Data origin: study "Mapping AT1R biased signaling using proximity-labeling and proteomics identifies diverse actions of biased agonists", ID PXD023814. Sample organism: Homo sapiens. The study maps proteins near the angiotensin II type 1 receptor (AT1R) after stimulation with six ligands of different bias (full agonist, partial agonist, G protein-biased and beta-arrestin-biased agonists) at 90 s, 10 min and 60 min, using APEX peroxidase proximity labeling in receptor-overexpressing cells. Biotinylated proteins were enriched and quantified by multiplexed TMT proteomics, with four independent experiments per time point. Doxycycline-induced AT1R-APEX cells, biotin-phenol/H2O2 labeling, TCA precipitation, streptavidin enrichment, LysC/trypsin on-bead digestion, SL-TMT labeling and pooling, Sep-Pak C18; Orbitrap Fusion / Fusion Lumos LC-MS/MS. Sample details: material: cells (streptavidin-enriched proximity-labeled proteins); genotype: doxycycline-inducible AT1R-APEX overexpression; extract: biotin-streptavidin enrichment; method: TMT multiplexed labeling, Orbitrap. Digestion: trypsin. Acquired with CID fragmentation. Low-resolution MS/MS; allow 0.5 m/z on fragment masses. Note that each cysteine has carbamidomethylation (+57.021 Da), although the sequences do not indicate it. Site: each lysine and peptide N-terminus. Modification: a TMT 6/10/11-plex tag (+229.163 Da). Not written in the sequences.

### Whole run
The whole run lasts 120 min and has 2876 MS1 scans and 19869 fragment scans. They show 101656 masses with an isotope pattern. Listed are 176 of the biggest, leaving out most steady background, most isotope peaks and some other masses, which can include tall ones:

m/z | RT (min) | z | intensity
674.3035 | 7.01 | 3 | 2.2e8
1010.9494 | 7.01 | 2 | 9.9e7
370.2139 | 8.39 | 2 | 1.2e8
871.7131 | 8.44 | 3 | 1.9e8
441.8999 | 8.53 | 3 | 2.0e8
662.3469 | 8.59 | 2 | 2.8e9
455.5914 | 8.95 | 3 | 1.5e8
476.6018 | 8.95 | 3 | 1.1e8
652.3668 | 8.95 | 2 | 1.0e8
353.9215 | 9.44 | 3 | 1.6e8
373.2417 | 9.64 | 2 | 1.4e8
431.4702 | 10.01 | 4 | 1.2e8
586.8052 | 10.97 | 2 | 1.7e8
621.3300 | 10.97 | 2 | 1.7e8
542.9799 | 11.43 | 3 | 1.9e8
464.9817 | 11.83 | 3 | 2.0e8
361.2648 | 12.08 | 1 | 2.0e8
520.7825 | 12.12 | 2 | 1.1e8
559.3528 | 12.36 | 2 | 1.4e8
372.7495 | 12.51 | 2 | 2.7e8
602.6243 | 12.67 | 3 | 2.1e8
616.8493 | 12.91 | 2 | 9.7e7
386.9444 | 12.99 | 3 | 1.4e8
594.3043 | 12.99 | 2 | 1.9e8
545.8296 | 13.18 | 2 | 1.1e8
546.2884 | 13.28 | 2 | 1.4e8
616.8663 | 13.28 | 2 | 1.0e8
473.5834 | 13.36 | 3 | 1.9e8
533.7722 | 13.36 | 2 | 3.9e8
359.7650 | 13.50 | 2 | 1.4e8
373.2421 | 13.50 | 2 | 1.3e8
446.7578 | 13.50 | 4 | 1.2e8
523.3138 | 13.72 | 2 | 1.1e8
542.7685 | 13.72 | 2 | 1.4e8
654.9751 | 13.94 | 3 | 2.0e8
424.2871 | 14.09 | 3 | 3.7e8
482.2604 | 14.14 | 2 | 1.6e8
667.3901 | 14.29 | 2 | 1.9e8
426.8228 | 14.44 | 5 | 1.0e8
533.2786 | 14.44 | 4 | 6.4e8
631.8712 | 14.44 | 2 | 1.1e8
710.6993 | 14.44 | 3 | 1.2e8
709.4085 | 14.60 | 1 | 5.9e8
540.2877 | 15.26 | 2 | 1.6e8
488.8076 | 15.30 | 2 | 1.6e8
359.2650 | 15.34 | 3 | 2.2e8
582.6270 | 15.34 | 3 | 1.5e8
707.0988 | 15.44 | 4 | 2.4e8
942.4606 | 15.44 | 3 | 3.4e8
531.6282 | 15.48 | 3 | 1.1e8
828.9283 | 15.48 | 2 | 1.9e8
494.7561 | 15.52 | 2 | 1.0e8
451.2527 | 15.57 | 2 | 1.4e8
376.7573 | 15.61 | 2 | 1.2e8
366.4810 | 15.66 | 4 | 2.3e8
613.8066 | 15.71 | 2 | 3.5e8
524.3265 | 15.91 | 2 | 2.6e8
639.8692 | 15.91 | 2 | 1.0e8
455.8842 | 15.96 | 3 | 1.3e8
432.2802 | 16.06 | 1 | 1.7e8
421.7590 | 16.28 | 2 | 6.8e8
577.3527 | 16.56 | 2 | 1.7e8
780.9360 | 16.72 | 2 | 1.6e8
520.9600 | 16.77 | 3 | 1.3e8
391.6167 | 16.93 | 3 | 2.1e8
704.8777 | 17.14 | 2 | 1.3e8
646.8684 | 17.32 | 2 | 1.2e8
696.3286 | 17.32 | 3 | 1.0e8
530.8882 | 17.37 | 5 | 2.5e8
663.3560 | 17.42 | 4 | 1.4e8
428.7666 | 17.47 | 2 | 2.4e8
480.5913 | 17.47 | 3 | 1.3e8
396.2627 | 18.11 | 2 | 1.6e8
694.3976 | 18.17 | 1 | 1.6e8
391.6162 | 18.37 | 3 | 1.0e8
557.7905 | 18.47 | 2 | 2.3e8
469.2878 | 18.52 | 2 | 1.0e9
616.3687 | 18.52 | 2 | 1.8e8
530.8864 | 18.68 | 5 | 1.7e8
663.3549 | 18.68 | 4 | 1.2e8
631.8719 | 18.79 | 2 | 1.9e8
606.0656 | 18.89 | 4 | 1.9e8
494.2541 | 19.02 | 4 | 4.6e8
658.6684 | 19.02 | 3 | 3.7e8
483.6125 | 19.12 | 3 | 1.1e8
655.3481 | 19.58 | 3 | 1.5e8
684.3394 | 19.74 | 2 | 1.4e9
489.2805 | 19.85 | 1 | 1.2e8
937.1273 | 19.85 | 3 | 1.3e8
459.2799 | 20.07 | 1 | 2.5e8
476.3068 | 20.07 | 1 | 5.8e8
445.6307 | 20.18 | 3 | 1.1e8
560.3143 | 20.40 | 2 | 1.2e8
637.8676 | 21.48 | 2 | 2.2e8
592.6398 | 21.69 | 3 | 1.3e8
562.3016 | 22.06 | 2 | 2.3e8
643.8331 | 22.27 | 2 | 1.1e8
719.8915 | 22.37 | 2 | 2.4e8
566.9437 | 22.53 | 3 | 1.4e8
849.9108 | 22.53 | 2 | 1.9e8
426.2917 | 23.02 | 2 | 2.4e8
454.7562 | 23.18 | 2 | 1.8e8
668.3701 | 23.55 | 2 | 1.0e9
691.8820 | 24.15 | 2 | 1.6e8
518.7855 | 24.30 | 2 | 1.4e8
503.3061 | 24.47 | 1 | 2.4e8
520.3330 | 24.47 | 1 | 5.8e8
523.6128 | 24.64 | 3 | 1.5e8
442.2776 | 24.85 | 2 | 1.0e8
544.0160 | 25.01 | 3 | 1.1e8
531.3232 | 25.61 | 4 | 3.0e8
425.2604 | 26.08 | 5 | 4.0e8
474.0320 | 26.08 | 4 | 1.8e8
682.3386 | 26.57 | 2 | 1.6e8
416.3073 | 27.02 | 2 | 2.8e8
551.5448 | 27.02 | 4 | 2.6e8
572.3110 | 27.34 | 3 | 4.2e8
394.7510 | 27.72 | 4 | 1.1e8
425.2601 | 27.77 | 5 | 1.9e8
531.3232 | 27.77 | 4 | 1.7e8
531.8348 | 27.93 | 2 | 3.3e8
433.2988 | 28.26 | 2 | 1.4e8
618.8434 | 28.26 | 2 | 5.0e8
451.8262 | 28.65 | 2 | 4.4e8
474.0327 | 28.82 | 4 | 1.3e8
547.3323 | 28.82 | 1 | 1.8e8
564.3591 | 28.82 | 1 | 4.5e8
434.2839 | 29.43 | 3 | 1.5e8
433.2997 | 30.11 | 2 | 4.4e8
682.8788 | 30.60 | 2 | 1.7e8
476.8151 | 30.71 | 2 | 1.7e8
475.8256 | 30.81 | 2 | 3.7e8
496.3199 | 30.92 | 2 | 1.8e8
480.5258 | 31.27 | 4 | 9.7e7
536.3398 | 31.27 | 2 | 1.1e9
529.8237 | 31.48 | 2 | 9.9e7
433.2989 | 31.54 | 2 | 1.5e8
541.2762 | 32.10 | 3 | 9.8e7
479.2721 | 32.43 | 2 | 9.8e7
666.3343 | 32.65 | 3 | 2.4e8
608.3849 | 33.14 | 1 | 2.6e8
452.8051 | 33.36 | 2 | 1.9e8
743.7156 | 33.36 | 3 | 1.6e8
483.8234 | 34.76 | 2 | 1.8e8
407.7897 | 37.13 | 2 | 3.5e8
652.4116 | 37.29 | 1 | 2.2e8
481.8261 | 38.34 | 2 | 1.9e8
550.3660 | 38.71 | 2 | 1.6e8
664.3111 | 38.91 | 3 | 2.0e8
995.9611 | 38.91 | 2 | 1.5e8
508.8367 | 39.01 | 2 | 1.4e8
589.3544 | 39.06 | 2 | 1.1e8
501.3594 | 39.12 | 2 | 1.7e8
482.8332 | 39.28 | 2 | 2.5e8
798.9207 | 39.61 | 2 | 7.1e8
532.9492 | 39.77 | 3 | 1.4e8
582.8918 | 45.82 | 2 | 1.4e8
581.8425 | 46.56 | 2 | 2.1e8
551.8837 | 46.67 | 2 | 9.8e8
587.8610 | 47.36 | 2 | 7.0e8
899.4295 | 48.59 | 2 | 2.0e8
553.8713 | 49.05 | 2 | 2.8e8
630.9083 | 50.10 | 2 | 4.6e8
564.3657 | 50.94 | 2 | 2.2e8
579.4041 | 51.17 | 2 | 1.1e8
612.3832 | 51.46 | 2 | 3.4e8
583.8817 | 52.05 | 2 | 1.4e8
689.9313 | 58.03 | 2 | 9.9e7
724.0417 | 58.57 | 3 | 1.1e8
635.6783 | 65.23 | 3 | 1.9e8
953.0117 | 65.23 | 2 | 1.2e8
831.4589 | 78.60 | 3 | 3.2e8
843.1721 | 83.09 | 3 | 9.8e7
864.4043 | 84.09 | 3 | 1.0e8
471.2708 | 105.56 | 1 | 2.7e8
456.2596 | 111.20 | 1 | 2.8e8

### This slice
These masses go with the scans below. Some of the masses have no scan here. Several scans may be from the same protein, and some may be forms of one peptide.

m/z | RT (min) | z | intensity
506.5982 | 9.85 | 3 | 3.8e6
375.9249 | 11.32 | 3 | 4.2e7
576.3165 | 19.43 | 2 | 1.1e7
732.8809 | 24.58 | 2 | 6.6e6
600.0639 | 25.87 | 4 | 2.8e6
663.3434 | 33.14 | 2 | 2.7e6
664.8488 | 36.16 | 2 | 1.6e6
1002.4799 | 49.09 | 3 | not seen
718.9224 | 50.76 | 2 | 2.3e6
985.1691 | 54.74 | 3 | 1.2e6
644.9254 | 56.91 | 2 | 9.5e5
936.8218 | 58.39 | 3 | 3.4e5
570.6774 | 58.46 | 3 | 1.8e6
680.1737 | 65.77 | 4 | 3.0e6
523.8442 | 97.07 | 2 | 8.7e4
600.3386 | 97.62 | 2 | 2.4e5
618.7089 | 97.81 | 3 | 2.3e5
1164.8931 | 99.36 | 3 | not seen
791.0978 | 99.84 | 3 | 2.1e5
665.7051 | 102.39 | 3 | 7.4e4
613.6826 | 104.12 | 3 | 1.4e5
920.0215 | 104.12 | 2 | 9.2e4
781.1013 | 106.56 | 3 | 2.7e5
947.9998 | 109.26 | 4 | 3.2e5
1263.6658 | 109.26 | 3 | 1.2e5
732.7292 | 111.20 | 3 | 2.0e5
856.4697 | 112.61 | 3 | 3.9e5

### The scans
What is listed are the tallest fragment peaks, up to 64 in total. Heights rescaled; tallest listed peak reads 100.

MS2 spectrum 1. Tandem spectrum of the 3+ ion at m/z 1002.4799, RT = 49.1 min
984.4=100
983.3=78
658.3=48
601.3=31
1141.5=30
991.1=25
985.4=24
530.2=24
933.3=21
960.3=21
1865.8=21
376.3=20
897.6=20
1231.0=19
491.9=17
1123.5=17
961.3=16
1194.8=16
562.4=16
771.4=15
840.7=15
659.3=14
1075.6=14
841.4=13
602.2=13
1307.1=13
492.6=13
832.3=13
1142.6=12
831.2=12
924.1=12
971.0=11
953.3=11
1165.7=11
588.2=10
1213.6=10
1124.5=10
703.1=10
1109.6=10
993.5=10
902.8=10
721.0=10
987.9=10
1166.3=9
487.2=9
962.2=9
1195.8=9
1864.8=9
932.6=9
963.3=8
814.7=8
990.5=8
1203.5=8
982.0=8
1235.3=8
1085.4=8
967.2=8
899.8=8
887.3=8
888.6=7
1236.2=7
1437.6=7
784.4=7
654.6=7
Possible peptides:
  WATDQEDCSDQDLAGTPDLGPQK (confident)
Protein: Protein cordon-bleu (COBL, O75128)
Explained peaks: 376.3 y1 | 487.2 b2 | 588.2 b3 | 601.3 y3 | 602.2 y3 iso1 | 654.6 y11-H2O^2+ | 658.3 y4 | 659.3 y4 iso1 | 703.1 b4 | 721.0 y12^2+ | 771.4 y5 | 831.2 b5 | 840.7 b12^2+ | 888.6 b13-H2O^2+ | 897.6 b13^2+ | 933.3 b14^2+ | 960.3 b6 | 983.3 y7 | 1075.6 b7 | 1123.5 y9-H2O | 1124.5 y9-H2O iso1 | 1141.5 y9 | 1142.6 y9 iso1 | 1235.3 b8 | 1236.2 b8 iso1 | 1437.6 b10 | 1864.8 b14

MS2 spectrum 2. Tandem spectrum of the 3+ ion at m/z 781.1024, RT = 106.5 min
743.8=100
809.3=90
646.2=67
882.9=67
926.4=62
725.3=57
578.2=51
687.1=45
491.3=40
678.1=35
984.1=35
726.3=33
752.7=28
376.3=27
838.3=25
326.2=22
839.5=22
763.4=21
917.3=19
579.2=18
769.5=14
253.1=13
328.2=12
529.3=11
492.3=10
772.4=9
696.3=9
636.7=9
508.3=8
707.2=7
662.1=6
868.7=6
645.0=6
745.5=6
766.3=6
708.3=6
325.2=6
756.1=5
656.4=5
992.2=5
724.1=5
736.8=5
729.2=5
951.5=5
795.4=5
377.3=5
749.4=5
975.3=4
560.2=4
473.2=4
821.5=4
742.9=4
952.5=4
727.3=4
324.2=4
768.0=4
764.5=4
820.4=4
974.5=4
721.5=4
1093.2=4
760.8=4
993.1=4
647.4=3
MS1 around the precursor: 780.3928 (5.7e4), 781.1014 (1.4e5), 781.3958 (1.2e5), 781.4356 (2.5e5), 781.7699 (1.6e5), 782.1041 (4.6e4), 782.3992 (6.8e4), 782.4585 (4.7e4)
Possible peptides:
  SHLLDYVMTTLLFSDK (confident)
Protein: Pachytene checkpoint protein 2 homolog (TRIP13, Q15645)
Explained peaks: 376.3 y1 | 377.3 y1 iso1 | 473.2 y2-H2O | 491.3 y2 | 492.3 y2 iso1 | 529.3 b7^2+ | 560.2 y3-H2O | 578.2 y3 | 579.2 y3 iso1 | 636.7 b9-H2O^2+ or b9-NH3^2+ | 696.3 b10^2+ | 707.2 y4-H2O | 725.3 y4 | 726.3 y4 iso1 | 752.7 b11^2+ | 795.4 b5 | 809.3 b12^2+ | 820.4 y5-H2O | 838.3 y5 | 882.9 b13^2+ | 926.4 b14^2+ | 951.5 y6

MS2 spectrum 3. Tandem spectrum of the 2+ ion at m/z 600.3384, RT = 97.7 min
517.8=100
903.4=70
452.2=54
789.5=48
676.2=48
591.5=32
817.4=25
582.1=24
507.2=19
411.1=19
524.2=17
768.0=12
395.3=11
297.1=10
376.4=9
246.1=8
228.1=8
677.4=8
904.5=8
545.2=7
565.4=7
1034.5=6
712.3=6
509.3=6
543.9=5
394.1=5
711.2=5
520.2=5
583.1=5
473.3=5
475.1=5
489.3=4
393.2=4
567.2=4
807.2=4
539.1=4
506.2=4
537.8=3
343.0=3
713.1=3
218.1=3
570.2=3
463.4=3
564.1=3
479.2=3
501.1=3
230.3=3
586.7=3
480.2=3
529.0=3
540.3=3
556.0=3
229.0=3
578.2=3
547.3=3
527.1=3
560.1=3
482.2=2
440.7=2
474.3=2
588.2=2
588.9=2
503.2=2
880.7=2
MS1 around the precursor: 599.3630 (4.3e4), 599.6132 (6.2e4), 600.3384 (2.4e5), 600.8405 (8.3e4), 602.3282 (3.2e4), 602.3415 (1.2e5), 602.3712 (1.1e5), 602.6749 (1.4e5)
Possible peptides:
  YLGIINMF (confident)
Protein: C2 domain-containing protein 5 (C2CD5, Q86YS7)
Explained peaks: 297.1 y2 | 393.2 b1 | 394.1 y3-NH3 | 411.1 y3 | 507.2 y4-NH3 | 524.2 y4 | 545.2 b3-H2O | 591.5 p-H2O^2+ | 676.2 b4 | 789.5 b5 | 903.4 b6 | 904.5 b6 iso1 | 1034.5 b7

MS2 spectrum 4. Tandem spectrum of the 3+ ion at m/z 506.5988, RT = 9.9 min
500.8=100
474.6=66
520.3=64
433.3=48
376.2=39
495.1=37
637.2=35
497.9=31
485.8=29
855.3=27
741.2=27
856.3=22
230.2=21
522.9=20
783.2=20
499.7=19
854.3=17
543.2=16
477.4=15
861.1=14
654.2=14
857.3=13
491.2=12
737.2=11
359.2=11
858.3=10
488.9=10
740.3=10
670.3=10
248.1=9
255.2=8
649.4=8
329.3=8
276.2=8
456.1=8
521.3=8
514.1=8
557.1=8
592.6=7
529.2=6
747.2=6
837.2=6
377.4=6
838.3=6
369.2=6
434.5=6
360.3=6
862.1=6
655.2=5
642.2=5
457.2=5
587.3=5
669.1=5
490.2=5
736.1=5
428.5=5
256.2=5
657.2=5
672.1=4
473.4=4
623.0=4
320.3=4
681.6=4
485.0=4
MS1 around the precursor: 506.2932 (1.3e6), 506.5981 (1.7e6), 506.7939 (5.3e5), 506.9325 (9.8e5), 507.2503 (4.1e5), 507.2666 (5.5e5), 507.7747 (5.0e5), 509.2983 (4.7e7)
Possible peptides:
  EDLCNHSGK (confident)
Protein: Ras GTPase-activating protein 2 (RASA2, Q15283)
Explained peaks: 329.3 y4^2+ | 359.2 b1 | 376.2 y1 | 377.4 y1 iso1 | 433.3 y2 | 456.1 b2-H2O | 499.7 b6^2+ | 500.8 p-H2O^3+ | 520.3 y3 | 521.3 y3 iso1 | 522.9 y7^2+ | 543.2 b7^2+ | 587.3 b3 | 747.2 b4

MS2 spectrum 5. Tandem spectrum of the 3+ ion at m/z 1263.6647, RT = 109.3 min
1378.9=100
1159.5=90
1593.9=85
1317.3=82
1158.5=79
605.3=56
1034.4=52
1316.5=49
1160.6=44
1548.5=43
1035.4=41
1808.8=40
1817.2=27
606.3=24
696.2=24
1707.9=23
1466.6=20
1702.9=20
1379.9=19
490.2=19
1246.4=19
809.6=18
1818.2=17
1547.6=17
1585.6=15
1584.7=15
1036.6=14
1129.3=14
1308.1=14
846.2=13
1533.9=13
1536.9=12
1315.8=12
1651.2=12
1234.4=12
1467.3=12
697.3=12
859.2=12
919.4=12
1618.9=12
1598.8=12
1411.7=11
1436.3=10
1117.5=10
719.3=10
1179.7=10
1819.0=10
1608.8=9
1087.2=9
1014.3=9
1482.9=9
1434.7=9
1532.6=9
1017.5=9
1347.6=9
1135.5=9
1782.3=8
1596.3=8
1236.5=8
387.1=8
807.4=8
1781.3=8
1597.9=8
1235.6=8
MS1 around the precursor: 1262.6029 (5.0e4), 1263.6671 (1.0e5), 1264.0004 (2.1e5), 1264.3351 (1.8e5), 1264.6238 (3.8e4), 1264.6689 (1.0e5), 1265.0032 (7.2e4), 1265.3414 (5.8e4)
Possible peptides:
  FLDNSLDTVLNRPPGFLQVCDWLYPLVPDR (probable)
Protein: Spartin (SPART, Q8N0X7)
Explained peaks: 387.1 y3 | 490.2 b2 | 605.3 b3 | 606.3 b3 iso1 | 696.2 y6 | 697.3 y6 iso1 | 719.3 b4 | 809.6 b12^2+ | 859.2 y7 | 919.4 b6 | 1034.4 b7 | 1035.4 b7 iso1 | 1117.5 b8-H2O | 1129.3 b18^2+ | 1135.5 b8 | 1158.5 y9 | 1234.4 b9 | 1316.5 b21^2+ | 1347.6 b10 | 1532.6 y12 | 1547.6 b24^2+

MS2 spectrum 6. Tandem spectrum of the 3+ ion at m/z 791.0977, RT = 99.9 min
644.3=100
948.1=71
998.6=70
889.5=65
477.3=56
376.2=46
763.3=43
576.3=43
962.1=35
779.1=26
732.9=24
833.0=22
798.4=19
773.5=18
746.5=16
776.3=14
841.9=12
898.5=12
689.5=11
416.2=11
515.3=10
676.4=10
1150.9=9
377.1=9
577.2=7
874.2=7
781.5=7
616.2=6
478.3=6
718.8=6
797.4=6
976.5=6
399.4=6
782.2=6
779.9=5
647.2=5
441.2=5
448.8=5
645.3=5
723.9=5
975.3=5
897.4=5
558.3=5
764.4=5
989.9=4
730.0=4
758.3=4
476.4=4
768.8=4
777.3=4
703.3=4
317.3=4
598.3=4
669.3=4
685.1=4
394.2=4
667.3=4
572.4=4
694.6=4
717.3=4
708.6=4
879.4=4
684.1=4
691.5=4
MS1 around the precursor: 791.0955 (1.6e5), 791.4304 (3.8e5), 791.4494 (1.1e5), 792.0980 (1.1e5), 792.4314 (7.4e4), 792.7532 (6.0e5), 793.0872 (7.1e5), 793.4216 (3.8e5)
Possible peptides:
  FQAAVQTTCDLMSLVTK (confident)
Protein: Phosphorylase b kinase regulatory subunit alpha, skeletal muscle isoform (PHKA1, P46020)
Explained peaks: 376.2 y1 | 477.3 y2 | 478.3 y2 iso1 | 576.3 b3 or y3 | 647.2 b4 | 667.3 b10-H2O^2+ | 676.4 b10^2+ | 689.5 y4 | 723.9 b11-H2O^2+ | 732.9 b11^2+ | 746.5 b5 | 776.3 y5 | 777.3 y5 iso1 | 798.4 b12^2+ | 833.0 b13-H2O^2+ | 841.9 b13^2+ | 898.5 y14^2+ or b14^2+ | 948.1 b15^2+ | 998.6 b16^2+

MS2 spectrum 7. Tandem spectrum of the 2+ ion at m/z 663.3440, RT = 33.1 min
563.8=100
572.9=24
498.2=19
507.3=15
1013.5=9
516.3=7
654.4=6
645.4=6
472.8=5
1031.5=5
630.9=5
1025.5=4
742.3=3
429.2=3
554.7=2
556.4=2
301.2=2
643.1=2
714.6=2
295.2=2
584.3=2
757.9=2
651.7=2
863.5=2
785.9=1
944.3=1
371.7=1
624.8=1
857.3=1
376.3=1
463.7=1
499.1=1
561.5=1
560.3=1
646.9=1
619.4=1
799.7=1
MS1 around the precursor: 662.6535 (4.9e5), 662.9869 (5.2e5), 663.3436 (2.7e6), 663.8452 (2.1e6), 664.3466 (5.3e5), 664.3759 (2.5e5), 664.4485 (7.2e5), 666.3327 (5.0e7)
Possible peptides:
  APSASVDSSLY (probable)
Protein: GRB2-associated-binding protein 1 (GAB1, Q13480)
Explained peaks: 295.2 y2 | 301.2 b1 | 556.4 b4 | 643.1 b5 | 654.4 p-H2O^2+ | 742.3 b6 | 1013.5 b9-H2O | 1025.5 y10 | 1031.5 b9

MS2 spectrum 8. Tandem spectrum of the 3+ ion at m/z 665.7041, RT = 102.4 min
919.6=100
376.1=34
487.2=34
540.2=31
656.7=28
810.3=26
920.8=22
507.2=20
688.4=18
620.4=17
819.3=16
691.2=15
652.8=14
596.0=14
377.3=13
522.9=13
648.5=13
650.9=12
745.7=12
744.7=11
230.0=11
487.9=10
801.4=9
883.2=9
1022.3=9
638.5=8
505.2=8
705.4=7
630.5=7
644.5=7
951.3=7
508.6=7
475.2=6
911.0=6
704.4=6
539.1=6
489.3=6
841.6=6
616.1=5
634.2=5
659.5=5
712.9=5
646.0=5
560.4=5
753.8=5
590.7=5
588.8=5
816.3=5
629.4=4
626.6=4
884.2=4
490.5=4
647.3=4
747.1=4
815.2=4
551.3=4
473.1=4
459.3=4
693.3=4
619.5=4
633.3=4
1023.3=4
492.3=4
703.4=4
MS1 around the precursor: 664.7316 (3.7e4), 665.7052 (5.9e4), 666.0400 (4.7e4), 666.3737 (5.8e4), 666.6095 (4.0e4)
Possible peptides:
  FQSISTEFLALMK with a sodium ion in place of a proton (+21.982 Da) (unlocalised) (probable)
Protein: Cytoplasmic dynein 1 heavy chain 1 (DYNC1H1, Q14204)
Explained peaks: 376.1 y1 | 487.2 b2-H2O | 489.3 y2-H2O | 505.2 b2 | 507.2 y2 | 522.9 b7^2+ | 620.4 y3 | 646.0 y9^2+ | 652.8 b9^2+ | 688.4 b10^2+ or b4-NH3 | 691.2 y4 | 705.4 b4 | 744.7 b11^2+ | 745.7 y11^2+ | 810.3 b12^2+ or y12^2+

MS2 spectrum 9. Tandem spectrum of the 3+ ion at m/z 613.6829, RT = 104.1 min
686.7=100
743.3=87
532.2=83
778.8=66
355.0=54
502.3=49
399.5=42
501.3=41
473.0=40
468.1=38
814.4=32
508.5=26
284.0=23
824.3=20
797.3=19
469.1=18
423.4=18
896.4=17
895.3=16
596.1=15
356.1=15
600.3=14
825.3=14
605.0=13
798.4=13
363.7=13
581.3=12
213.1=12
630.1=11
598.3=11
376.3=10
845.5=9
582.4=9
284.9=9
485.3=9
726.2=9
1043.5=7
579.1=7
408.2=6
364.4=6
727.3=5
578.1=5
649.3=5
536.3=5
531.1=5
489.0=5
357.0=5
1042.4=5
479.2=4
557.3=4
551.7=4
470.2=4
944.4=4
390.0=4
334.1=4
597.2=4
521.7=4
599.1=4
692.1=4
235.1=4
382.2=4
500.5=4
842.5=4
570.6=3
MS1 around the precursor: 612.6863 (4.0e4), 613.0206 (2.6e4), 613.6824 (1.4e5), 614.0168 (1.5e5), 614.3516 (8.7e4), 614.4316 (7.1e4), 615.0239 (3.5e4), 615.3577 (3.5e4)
Possible peptides:
  IAALQAFADQLIAAGH (confident)
Protein: Spectrin alpha chain, non-erythrocytic 1 (SPTAN1, Q13813)
Explained peaks: 213.1 y2 | 284.0 y3 | 355.0 y4 | 356.1 y4 iso1 | 363.7 b5^2+ | 468.1 y5 | 485.3 b3 | 508.5 b8^2+ | 521.7 y10^2+ | 581.3 y6 | 598.3 b4 | 599.1 b4 iso1 | 630.1 b10^2+ | 686.7 b11^2+ | 726.2 b5 | 743.3 b12^2+ | 778.8 b13^2+ | 797.3 b6 | 814.4 b14^2+ | 824.3 y8 | 842.5 b15^2+ | 895.3 y9 | 944.4 b7 | 1042.4 y10

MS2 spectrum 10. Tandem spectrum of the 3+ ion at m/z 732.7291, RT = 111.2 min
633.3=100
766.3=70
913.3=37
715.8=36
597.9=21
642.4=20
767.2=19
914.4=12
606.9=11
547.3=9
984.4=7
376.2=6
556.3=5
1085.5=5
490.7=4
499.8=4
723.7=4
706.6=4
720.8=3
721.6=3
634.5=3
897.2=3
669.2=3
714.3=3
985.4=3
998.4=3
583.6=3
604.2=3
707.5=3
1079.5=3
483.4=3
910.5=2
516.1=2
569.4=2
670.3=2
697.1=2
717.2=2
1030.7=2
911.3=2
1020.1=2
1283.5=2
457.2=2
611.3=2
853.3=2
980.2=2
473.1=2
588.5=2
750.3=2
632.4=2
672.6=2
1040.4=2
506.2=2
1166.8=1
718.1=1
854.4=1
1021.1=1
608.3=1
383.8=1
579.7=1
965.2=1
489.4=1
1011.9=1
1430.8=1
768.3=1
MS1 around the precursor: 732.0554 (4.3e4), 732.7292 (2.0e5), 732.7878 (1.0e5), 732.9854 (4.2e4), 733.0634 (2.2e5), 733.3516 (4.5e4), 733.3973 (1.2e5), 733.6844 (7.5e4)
Possible peptides:
  EFPFFTLTAFPPGFLVH (confident)
Protein: C2 domain-containing protein 5 (C2CD5, Q86YS7)
Explained peaks: 506.2 b2 | 547.3 b7-H2O^2+ | 597.9 b8-H2O^2+ | 606.9 b8^2+ | 633.3 b9-H2O^2+ | 642.4 b9^2+ | 669.2 y6 | 715.8 b10^2+ | 723.7 y13^2+ | 750.3 b4 | 766.3 y7 | 767.2 y7 iso1 | 897.2 b5 | 913.3 y8 | 914.4 y8 iso1 | 984.4 y9 | 985.4 y9 iso1 | 998.4 b6 | 1085.5 y10 | 1283.5 b9

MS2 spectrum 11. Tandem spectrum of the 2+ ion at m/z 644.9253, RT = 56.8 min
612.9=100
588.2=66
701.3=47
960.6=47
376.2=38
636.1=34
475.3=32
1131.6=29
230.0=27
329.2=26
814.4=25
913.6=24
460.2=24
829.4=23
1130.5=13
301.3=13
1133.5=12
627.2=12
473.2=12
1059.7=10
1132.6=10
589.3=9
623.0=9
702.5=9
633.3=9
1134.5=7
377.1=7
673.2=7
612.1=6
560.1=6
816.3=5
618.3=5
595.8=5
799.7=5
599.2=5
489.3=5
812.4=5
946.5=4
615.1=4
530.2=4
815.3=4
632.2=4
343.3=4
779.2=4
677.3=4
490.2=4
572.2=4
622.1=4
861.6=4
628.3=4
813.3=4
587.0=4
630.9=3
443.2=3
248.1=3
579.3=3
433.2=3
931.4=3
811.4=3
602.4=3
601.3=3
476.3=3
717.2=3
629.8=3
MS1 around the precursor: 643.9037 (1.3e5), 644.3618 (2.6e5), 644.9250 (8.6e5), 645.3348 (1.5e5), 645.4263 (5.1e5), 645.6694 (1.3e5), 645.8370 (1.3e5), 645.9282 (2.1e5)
Possible peptides:
  VMQIIVK (confident)
Protein: Protein kinase C theta type (PRKCQ, Q04759)
Explained peaks: 301.3 a1 | 329.2 b1 | 376.2 y1 | 377.1 y1 iso1 | 460.2 b2 | 475.3 y2 | 476.3 y2 iso1 | 588.2 b3 | 589.3 b3 iso1 | 636.1 p-H2O^2+ | 701.3 b4 or y4 | 812.4 y5-NH3 | 814.4 b5 | 815.3 b5 iso1 | 829.4 y5 | 913.6 b6 | 960.6 y6

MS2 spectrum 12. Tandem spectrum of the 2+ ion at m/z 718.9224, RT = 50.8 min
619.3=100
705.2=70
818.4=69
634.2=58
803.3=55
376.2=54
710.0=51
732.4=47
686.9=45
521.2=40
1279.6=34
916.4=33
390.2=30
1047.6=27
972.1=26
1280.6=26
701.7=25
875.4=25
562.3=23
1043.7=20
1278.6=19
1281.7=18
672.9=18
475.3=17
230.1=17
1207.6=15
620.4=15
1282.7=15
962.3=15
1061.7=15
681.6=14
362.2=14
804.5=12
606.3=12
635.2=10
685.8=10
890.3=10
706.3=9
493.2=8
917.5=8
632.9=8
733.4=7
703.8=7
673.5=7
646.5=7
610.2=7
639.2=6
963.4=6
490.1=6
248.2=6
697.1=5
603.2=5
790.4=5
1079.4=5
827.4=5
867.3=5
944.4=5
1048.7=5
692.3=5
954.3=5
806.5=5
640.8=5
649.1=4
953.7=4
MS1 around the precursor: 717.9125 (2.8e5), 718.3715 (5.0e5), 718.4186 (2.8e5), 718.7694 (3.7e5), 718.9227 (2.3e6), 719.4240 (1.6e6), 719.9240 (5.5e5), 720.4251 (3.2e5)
Possible peptides:
  CMLALGSVK (confident)
Protein: Importin-9 (IPO9, Q96P70)
Explained peaks: 362.2 a1 | 376.2 y1 | 390.2 b1 | 475.3 y2 | 493.2 a2 | 521.2 b2 | 562.3 y3 | 606.3 a3 | 619.3 y4 | 620.4 y4 iso1 | 634.2 b3 | 635.2 b3 iso1 | 705.2 b4 | 706.3 b4 iso1 | 710.0 p-H2O^2+ | 732.4 y5 | 733.4 y5 iso1 | 790.4 a5 | 803.3 y6 | 804.5 y6 iso1 | 818.4 b5 | 875.4 b6 | 916.4 y7 | 917.5 y7 iso1 | 944.4 b7-H2O | 962.3 b7 | 963.4 b7 iso1 | 1047.6 y8 | 1048.7 y8 iso1

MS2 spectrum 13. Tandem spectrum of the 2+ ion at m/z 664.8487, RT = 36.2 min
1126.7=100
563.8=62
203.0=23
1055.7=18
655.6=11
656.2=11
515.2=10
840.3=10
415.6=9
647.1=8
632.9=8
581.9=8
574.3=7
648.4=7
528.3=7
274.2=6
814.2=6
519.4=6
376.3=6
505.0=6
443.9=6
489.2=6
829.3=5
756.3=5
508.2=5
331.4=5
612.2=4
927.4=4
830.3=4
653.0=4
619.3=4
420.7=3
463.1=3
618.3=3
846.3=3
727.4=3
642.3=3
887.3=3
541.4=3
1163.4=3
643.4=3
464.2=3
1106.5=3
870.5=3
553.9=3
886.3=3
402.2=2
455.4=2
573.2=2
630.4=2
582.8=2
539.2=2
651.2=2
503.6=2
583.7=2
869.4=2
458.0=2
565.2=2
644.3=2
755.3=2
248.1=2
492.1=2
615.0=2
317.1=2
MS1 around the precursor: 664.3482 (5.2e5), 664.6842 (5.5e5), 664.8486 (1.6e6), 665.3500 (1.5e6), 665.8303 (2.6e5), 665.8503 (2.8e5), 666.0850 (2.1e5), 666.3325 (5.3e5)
Possible peptides:
  GDIPDLSQAPS (confident)
Protein: Phosphatidylinositol-binding clathrin assembly protein (PICALM, Q13492)
Explained peaks: 203.0 y2 | 274.2 y3 | 489.2 y5 | 515.2 b3 | 612.2 b4 | 655.6 p-H2O^2+ | 727.4 b5 | 814.2 y8 | 840.3 b6 | 1055.7 b8 | 1126.7 b9

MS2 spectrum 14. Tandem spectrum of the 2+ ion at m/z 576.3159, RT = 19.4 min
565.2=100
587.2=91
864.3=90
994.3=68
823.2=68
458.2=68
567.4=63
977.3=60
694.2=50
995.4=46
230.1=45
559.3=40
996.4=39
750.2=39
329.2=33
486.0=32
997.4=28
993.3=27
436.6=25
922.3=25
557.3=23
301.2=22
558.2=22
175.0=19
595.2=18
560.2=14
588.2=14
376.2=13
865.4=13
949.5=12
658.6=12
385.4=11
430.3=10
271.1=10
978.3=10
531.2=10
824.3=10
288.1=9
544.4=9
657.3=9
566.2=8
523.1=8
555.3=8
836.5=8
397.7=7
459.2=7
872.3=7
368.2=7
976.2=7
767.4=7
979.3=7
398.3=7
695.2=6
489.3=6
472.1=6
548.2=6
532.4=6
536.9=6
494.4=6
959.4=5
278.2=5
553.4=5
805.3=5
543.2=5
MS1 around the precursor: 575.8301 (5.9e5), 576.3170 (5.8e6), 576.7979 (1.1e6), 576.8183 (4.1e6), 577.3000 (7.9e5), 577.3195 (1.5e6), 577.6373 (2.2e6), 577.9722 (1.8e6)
Possible peptides:
  VEEYNLR (confident)
Protein: MARVEL domain-containing protein 2 (MARVELD2, Q8N4S9)
Explained peaks: 175.0 y1 | 271.1 y2-NH3 | 288.1 y2 | 301.2 a1 | 329.2 b1 | 458.2 b2 | 459.2 b2 iso1 | 548.2 y4-NH3 | 559.3 a3 | 565.2 y4 | 566.2 y4 iso1 | 567.4 p-H2O^2+ | 587.2 b3 | 588.2 b3 iso1 | 694.2 y5 | 695.2 y5 iso1 | 750.2 b4 | 805.3 y6-H2O | 823.2 y6 | 824.3 y6 iso1 | 864.3 b5 | 865.4 b5 iso1 | 959.4 b6-H2O | 977.3 b6 | 978.3 b6 iso1

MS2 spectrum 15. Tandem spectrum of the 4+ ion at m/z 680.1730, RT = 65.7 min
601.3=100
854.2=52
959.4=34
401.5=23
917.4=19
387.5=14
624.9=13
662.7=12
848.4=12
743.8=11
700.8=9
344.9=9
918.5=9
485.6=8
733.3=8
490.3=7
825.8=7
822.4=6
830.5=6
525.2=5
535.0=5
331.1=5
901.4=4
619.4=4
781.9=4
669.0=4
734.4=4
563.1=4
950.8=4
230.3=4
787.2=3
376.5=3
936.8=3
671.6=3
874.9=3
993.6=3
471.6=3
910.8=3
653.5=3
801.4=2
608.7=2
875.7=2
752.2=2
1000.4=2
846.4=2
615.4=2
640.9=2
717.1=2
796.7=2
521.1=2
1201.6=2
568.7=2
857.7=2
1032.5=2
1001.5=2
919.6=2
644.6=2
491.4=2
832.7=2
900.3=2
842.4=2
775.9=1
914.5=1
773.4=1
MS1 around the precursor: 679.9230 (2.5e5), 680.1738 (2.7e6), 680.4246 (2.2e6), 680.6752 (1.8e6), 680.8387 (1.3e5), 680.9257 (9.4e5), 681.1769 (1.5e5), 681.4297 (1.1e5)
Possible peptides:
  TKIPAVFKIDALNENK (confident)
Protein: Beta-lactoglobulin (LGB, P02754, Bos taurus), a common contaminant
Explained peaks: 331.1 b1 | 344.9 b2^2+ | 401.5 b3^2+ | 490.3 y2 | 491.4 y2 iso1 | 601.3 b10^3+ or y3-H2O | 619.4 y3 | 624.9 b11^3+ | 662.7 b12^3+ | 700.8 b13^3+ | 733.3 y4 | 734.4 y4 iso1 | 801.4 b3 | 846.4 y5 | 874.9 y11^2+ | 917.4 y6 | 918.5 y6 iso1 | 959.4 y13^2+ | 1032.5 y7

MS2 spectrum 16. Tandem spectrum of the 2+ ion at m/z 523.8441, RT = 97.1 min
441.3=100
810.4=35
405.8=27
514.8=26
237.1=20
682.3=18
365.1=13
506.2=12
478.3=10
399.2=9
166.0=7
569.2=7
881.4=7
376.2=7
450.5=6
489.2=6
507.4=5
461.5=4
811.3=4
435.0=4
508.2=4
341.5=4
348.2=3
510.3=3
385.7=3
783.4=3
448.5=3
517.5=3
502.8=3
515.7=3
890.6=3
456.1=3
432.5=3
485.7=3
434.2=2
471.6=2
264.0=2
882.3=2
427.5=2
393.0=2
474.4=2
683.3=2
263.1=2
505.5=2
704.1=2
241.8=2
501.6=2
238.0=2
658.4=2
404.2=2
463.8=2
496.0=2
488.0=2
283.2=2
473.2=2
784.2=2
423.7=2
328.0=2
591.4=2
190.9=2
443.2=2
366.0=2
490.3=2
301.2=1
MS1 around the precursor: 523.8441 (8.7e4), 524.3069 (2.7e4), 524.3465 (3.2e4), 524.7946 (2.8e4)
Possible peptides:
  LLLIQAF (confident)
Protein: Cytoplasmic dynein 1 heavy chain 1 (DYNC1H1, Q14204)
Explained peaks: 166.0 y1 | 237.1 y2 | 365.1 y3 | 366.0 y3 iso1 | 456.1 b2 | 478.3 y4 | 514.8 p-H2O^2+ | 569.2 b3 | 682.3 b4 | 683.3 b4 iso1 | 810.4 b5 | 811.3 b5 iso1 | 881.4 b6 | 882.3 b6 iso1

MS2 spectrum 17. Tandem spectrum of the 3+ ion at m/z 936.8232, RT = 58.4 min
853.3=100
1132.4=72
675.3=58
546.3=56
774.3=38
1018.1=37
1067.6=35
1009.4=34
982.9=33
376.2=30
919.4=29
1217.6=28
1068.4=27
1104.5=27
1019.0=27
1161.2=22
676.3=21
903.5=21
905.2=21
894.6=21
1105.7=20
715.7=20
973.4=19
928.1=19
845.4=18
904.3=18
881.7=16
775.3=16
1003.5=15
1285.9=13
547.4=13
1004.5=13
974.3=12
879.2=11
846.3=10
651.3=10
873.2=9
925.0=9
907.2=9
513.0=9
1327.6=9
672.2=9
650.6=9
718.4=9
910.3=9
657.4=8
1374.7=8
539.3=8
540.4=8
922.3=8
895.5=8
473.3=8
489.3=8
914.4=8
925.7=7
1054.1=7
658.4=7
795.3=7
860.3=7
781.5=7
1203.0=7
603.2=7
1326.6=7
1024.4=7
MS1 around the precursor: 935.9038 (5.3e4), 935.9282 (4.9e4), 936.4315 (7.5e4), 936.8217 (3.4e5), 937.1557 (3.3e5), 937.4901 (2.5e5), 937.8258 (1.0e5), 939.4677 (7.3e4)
Possible peptides:
  ERPGLIEFEECDTASAVEGIK (confident)
Protein: F-BAR domain only protein 2 (FCHO2, Q0JRZ9)
Explained peaks: 376.2 y1 | 489.3 y2 | 513.0 b7^2+ | 546.3 y3 | 547.4 y3 iso1 | 651.3 b4-H2O or b9^2+ | 657.4 y4-H2O | 675.3 y4 | 676.3 y4 iso1 | 715.7 b10^2+ | 774.3 y5 | 775.3 y5 iso1 | 795.3 b11^2+ | 845.4 y6 | 846.3 y6 iso1 | 853.3 b12^2+ | 895.5 b6 | 903.5 b13^2+ | 914.4 y7-H2O | 973.4 b15-H2O^2+ | 982.9 b15^2+ | 1003.5 y8 | 1009.4 b16-H2O^2+ or b16-NH3^2+ | 1018.1 b16^2+ | 1024.4 b7 | 1067.6 b17^2+ | 1104.5 y9 | 1132.4 b18^2+ | 1217.6 b20^2+ or y20-NH3^2+

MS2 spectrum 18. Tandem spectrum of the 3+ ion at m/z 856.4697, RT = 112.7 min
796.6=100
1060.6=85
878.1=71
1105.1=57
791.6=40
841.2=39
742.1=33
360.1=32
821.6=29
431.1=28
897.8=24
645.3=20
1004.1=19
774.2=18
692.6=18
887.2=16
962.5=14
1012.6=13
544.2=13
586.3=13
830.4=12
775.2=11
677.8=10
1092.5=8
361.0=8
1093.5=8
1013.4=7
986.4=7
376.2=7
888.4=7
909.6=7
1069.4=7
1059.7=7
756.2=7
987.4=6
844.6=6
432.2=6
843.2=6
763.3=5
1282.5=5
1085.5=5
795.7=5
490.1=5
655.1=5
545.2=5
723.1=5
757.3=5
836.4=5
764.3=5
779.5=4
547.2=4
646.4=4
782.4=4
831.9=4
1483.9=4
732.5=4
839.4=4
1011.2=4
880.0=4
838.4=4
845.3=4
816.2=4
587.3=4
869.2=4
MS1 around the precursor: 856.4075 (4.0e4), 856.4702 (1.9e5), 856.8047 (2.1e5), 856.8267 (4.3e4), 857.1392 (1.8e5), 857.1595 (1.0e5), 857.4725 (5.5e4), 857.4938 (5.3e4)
Possible peptides:
  LAVDTDTFSFGVVVLETLAGQR (probable)
Protein: Interleukin-1 receptor-associated kinase 1 (IRAK1, P51617)
Explained peaks: 360.1 y3 | 361.0 y3 iso1 | 431.1 y4 | 432.2 y4 iso1 | 544.2 y5 | 545.2 y5 iso1 | 645.3 y6 | 646.4 y6 iso1 | 692.6 b11^2+ | 742.1 b12^2+ | 774.2 y7 | 775.2 y7 iso1 | 782.4 b13-H2O^2+ | 791.6 b13^2+ | 831.9 b14-H2O^2+ | 841.2 b14^2+ | 897.8 b15^2+ | 986.4 y9 | 1012.6 b17^2+ | 1085.5 y10 | 1092.5 b8

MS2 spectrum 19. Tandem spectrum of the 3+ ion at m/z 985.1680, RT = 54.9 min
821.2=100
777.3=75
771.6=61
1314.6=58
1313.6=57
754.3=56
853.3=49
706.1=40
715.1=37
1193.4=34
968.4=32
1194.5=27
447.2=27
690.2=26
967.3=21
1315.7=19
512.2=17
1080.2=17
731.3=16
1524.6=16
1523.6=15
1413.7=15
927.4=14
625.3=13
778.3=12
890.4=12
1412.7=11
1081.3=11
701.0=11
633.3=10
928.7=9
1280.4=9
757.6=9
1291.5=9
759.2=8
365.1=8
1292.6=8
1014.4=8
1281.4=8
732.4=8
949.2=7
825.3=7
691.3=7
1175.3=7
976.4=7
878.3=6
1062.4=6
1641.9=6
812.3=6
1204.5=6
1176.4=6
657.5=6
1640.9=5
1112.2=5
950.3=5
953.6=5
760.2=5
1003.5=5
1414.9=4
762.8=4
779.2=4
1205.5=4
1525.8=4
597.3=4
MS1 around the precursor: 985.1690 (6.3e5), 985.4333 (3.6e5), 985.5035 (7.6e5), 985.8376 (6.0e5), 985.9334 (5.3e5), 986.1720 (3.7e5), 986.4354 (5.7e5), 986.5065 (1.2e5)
Possible peptides:
  DTSSEEVNLSHIVPCEPVPEEK (probable)
Protein: Spartin (SPART, Q8N0X7)
Explained peaks: 657.5 y9^2+ | 715.1 b11^2+ | 731.3 y4 | 732.4 y4 iso1 | 771.6 b12^2+ | 821.2 b13^2+ | 878.3 b6 | 927.4 y6 | 1062.4 b17^2+ | 1112.2 b18^2+ | 1204.5 b9 | 1205.5 b9 iso1 | 1280.4 b21-H2O^2+ | 1291.5 b10 | 1292.6 b10 iso1 | 1313.6 y9 | 1314.6 y9 iso1 | 1412.7 y10 | 1523.6 b12-H2O | 1524.6 b12-NH3 | 1640.9 b13 | 1641.9 b13 iso1

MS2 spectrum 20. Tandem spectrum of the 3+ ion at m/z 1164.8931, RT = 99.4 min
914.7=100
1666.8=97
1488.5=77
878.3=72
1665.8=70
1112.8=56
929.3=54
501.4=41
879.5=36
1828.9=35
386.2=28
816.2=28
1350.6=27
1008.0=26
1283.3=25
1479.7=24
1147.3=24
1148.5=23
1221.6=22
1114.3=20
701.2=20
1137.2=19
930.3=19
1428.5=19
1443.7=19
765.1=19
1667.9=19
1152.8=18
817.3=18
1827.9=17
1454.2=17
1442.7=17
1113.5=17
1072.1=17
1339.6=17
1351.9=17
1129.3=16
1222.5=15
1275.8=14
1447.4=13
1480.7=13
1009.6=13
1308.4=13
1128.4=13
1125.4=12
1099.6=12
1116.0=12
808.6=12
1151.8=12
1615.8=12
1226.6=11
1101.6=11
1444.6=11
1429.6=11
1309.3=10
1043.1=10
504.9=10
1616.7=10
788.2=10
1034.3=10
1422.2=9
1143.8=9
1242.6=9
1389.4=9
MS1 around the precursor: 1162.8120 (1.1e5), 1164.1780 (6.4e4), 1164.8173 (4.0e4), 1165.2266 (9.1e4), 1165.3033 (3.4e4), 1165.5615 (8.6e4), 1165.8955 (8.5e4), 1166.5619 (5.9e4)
Possible peptides:
  SLGYDLPM[+15.9949]VEEGEPDPEFEAILDTVDPNR (confident)
Protein: Spectrin alpha chain, non-erythrocytic 1 (SPTAN1, Q13813)
Explained peaks: 386.2 y3 | 501.4 y4 | 701.2 y6 | 808.6 y14^2+ | 816.2 y7 | 817.3 y7 iso1 | 878.3 b6 | 879.5 b6 iso1 | 914.7 y16^2+ | 929.3 y8 | 930.3 y8 iso1 | 1072.1 y19^2+ | 1113.5 y10 | 1221.6 b9 | 1222.5 b9 iso1 | 1226.6 b20^2+ | 1242.6 y11 | 1308.4 y23^2+ | 1339.6 b22^2+ | 1350.6 b10 | 1389.4 y12 | 1422.2 y25^2+ | 1447.4 b24^2+ | 1479.7 b11 | 1480.7 b11 iso1 | 1615.8 y14 | 1616.7 y14 iso1 | 1665.8 b13 | 1827.9 y16

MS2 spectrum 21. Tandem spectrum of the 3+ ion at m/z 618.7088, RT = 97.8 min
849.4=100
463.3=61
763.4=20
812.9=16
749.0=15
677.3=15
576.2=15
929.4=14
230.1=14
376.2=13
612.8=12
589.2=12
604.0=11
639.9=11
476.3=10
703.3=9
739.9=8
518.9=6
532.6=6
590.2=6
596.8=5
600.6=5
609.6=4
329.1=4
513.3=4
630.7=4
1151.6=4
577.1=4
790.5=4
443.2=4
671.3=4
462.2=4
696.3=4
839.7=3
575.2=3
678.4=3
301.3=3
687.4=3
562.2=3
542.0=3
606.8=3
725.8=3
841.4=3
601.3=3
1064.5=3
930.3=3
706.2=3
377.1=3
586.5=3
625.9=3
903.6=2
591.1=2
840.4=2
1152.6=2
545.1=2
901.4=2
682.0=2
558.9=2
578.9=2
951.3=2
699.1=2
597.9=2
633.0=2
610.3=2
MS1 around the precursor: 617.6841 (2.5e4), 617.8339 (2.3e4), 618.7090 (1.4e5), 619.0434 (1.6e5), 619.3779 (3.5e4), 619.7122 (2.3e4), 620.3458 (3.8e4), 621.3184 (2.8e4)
Possible peptides:
  VNFLPEIITLSK with a sodium ion in place of a proton (+21.982 Da) (unlocalised) (probable)
Protein: Cytoplasmic dynein 1 heavy chain 1 (DYNC1H1, Q14204)
Explained peaks: 329.1 b1 | 376.2 y1 | 377.1 y1 iso1 | 463.3 y2 | 476.3 b6^2+ | 562.2 a3 | 576.2 y3 or y8^2+ | 589.2 b8^2+ | 612.8 p-H2O^3+ | 639.9 b9^2+ | 677.3 y4 | 678.4 y4 iso1 | 696.3 b10^2+ | 703.3 b4 | 739.9 b11^2+ | 763.4 y11^2+ | 790.5 y5 | 903.6 y6 | 951.3 b6 | 1064.5 b7 | 1151.6 y8 | 1152.6 y8 iso1

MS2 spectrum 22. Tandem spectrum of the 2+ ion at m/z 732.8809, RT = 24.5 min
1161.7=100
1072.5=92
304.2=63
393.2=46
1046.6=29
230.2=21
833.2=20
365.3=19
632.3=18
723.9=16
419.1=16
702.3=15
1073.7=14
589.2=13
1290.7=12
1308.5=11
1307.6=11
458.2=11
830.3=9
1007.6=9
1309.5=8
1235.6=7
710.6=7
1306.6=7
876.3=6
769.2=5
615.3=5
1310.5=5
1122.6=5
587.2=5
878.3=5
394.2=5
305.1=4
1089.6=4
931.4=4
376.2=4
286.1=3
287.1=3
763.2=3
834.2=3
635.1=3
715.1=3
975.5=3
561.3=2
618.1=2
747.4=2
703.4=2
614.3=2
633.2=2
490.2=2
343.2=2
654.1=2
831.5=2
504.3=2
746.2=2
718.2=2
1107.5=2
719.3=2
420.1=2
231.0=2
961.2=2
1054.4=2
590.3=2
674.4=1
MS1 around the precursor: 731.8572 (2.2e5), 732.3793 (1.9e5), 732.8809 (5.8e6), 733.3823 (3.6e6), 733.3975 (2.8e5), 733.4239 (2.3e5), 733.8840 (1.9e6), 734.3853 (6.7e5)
Possible peptides:
  YPVIQTDDER (confident)
Protein: MARVEL domain-containing protein 2 (MARVELD2, Q8N4S9)
Explained peaks: 286.1 y2-H2O | 304.2 y2 | 365.3 a1 | 393.2 b1 | 394.2 b1 iso1 | 419.1 y3 | 420.1 y3 iso1 | 490.2 b2 | 561.3 a3 | 589.2 b3 | 590.3 b3 iso1 | 618.1 y5-NH3 | 635.1 y5 | 674.4 a4 | 702.3 b4 | 703.4 b4 iso1 | 723.9 p-H2O^2+ | 746.2 y6-NH3 | 763.2 y6 | 830.3 b5 | 876.3 y7 | 931.4 b6 | 975.5 y8 | 1046.6 b7 | 1072.5 y9 | 1161.7 b8 | 1290.7 b9

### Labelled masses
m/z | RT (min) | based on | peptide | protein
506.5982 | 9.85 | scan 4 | EDLCNHSGK | RASA2
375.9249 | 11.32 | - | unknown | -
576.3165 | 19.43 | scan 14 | VEEYNLR | MARVELD2
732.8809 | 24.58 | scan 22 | YPVIQTDDER | MARVELD2
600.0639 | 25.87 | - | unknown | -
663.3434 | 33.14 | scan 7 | APSASVDSSLY | GAB1
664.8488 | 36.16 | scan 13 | GDIPDLSQAPS | PICALM
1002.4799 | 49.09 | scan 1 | WATDQEDCSDQDLAGTPDLGPQK | COBL
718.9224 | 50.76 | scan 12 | CMLALGSVK | IPO9
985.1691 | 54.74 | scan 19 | DTSSEEVNLSHIVPCEPVPEEK | SPART
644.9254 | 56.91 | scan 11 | VMQIIVK | PRKCQ
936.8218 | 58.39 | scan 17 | ERPGLIEFEECDTASAVEGIK | FCHO2
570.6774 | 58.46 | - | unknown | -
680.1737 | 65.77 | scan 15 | TKIPAVFKIDALNENK | LGB of Bos taurus, a contaminant
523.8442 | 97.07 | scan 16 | LLLIQAF | DYNC1H1
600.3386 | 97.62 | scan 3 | YLGIINMF | C2CD5
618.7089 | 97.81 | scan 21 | VNFLPEIITLSK with a sodium ion in place of a proton (+21.982 Da); the site is not settled | DYNC1H1
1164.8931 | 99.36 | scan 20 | SLGYDLPM[+15.9949]VEEGEPDPEFEAILDTVDPNR | SPTAN1
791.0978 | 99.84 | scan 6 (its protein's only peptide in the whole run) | FQAAVQTTCDLMSLVTK | PHKA1 (rests on one peptide)
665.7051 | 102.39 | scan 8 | FQSISTEFLALMK, carrying a sodium ion in place of a proton (+21.982 Da) at an undetermined site | DYNC1H1
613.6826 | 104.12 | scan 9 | IAALQAFADQLIAAGH | SPTAN1
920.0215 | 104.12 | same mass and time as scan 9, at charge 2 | IAALQAFADQLIAAGH | SPTAN1
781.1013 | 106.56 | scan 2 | SHLLDYVMTTLLFSDK | TRIP13
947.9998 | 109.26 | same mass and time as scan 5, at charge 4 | FLDNSLDTVLNRPPGFLQVCDWLYPLVPDR | SPART
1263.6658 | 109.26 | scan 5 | FLDNSLDTVLNRPPGFLQVCDWLYPLVPDR | SPART
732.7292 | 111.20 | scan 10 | EFPFFTLTAFPPGFLVH | C2CD5
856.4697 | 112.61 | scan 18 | LAVDTDTFSFGVVVLETLAGQR | IRAK1

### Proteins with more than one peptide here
- Scans 3 and 10: 2 peptides of C2 domain-containing protein 5 (C2CD5, Q86YS7). These scans cover residues 347-363 and 891-898 of its 1000 residues.
- Scans 5 and 19: 2 peptides of Spartin (SPART, Q8N0X7). These scans cover residues 253-282 and 391-412 of its 666 residues.
- Scans 8, 16 and 21: 3 peptides of Cytoplasmic dynein 1 heavy chain 1 (DYNC1H1, Q14204). These scans cover residues 737-748, 1568-1580 and 3990-3996 of its 4646 residues.
- Scans 9 and 20: 2 peptides of Spectrin alpha chain, non-erythrocytic 1 (SPTAN1, Q13813). These scans cover residues 1501-1516 and 2354-2382 of its 2472 residues.
- Scans 14 and 22: 2 peptides of MARVEL domain-containing protein 2 (MARVELD2, Q8N4S9). These scans cover residues 176-182 and 446-455 of its 558 residues.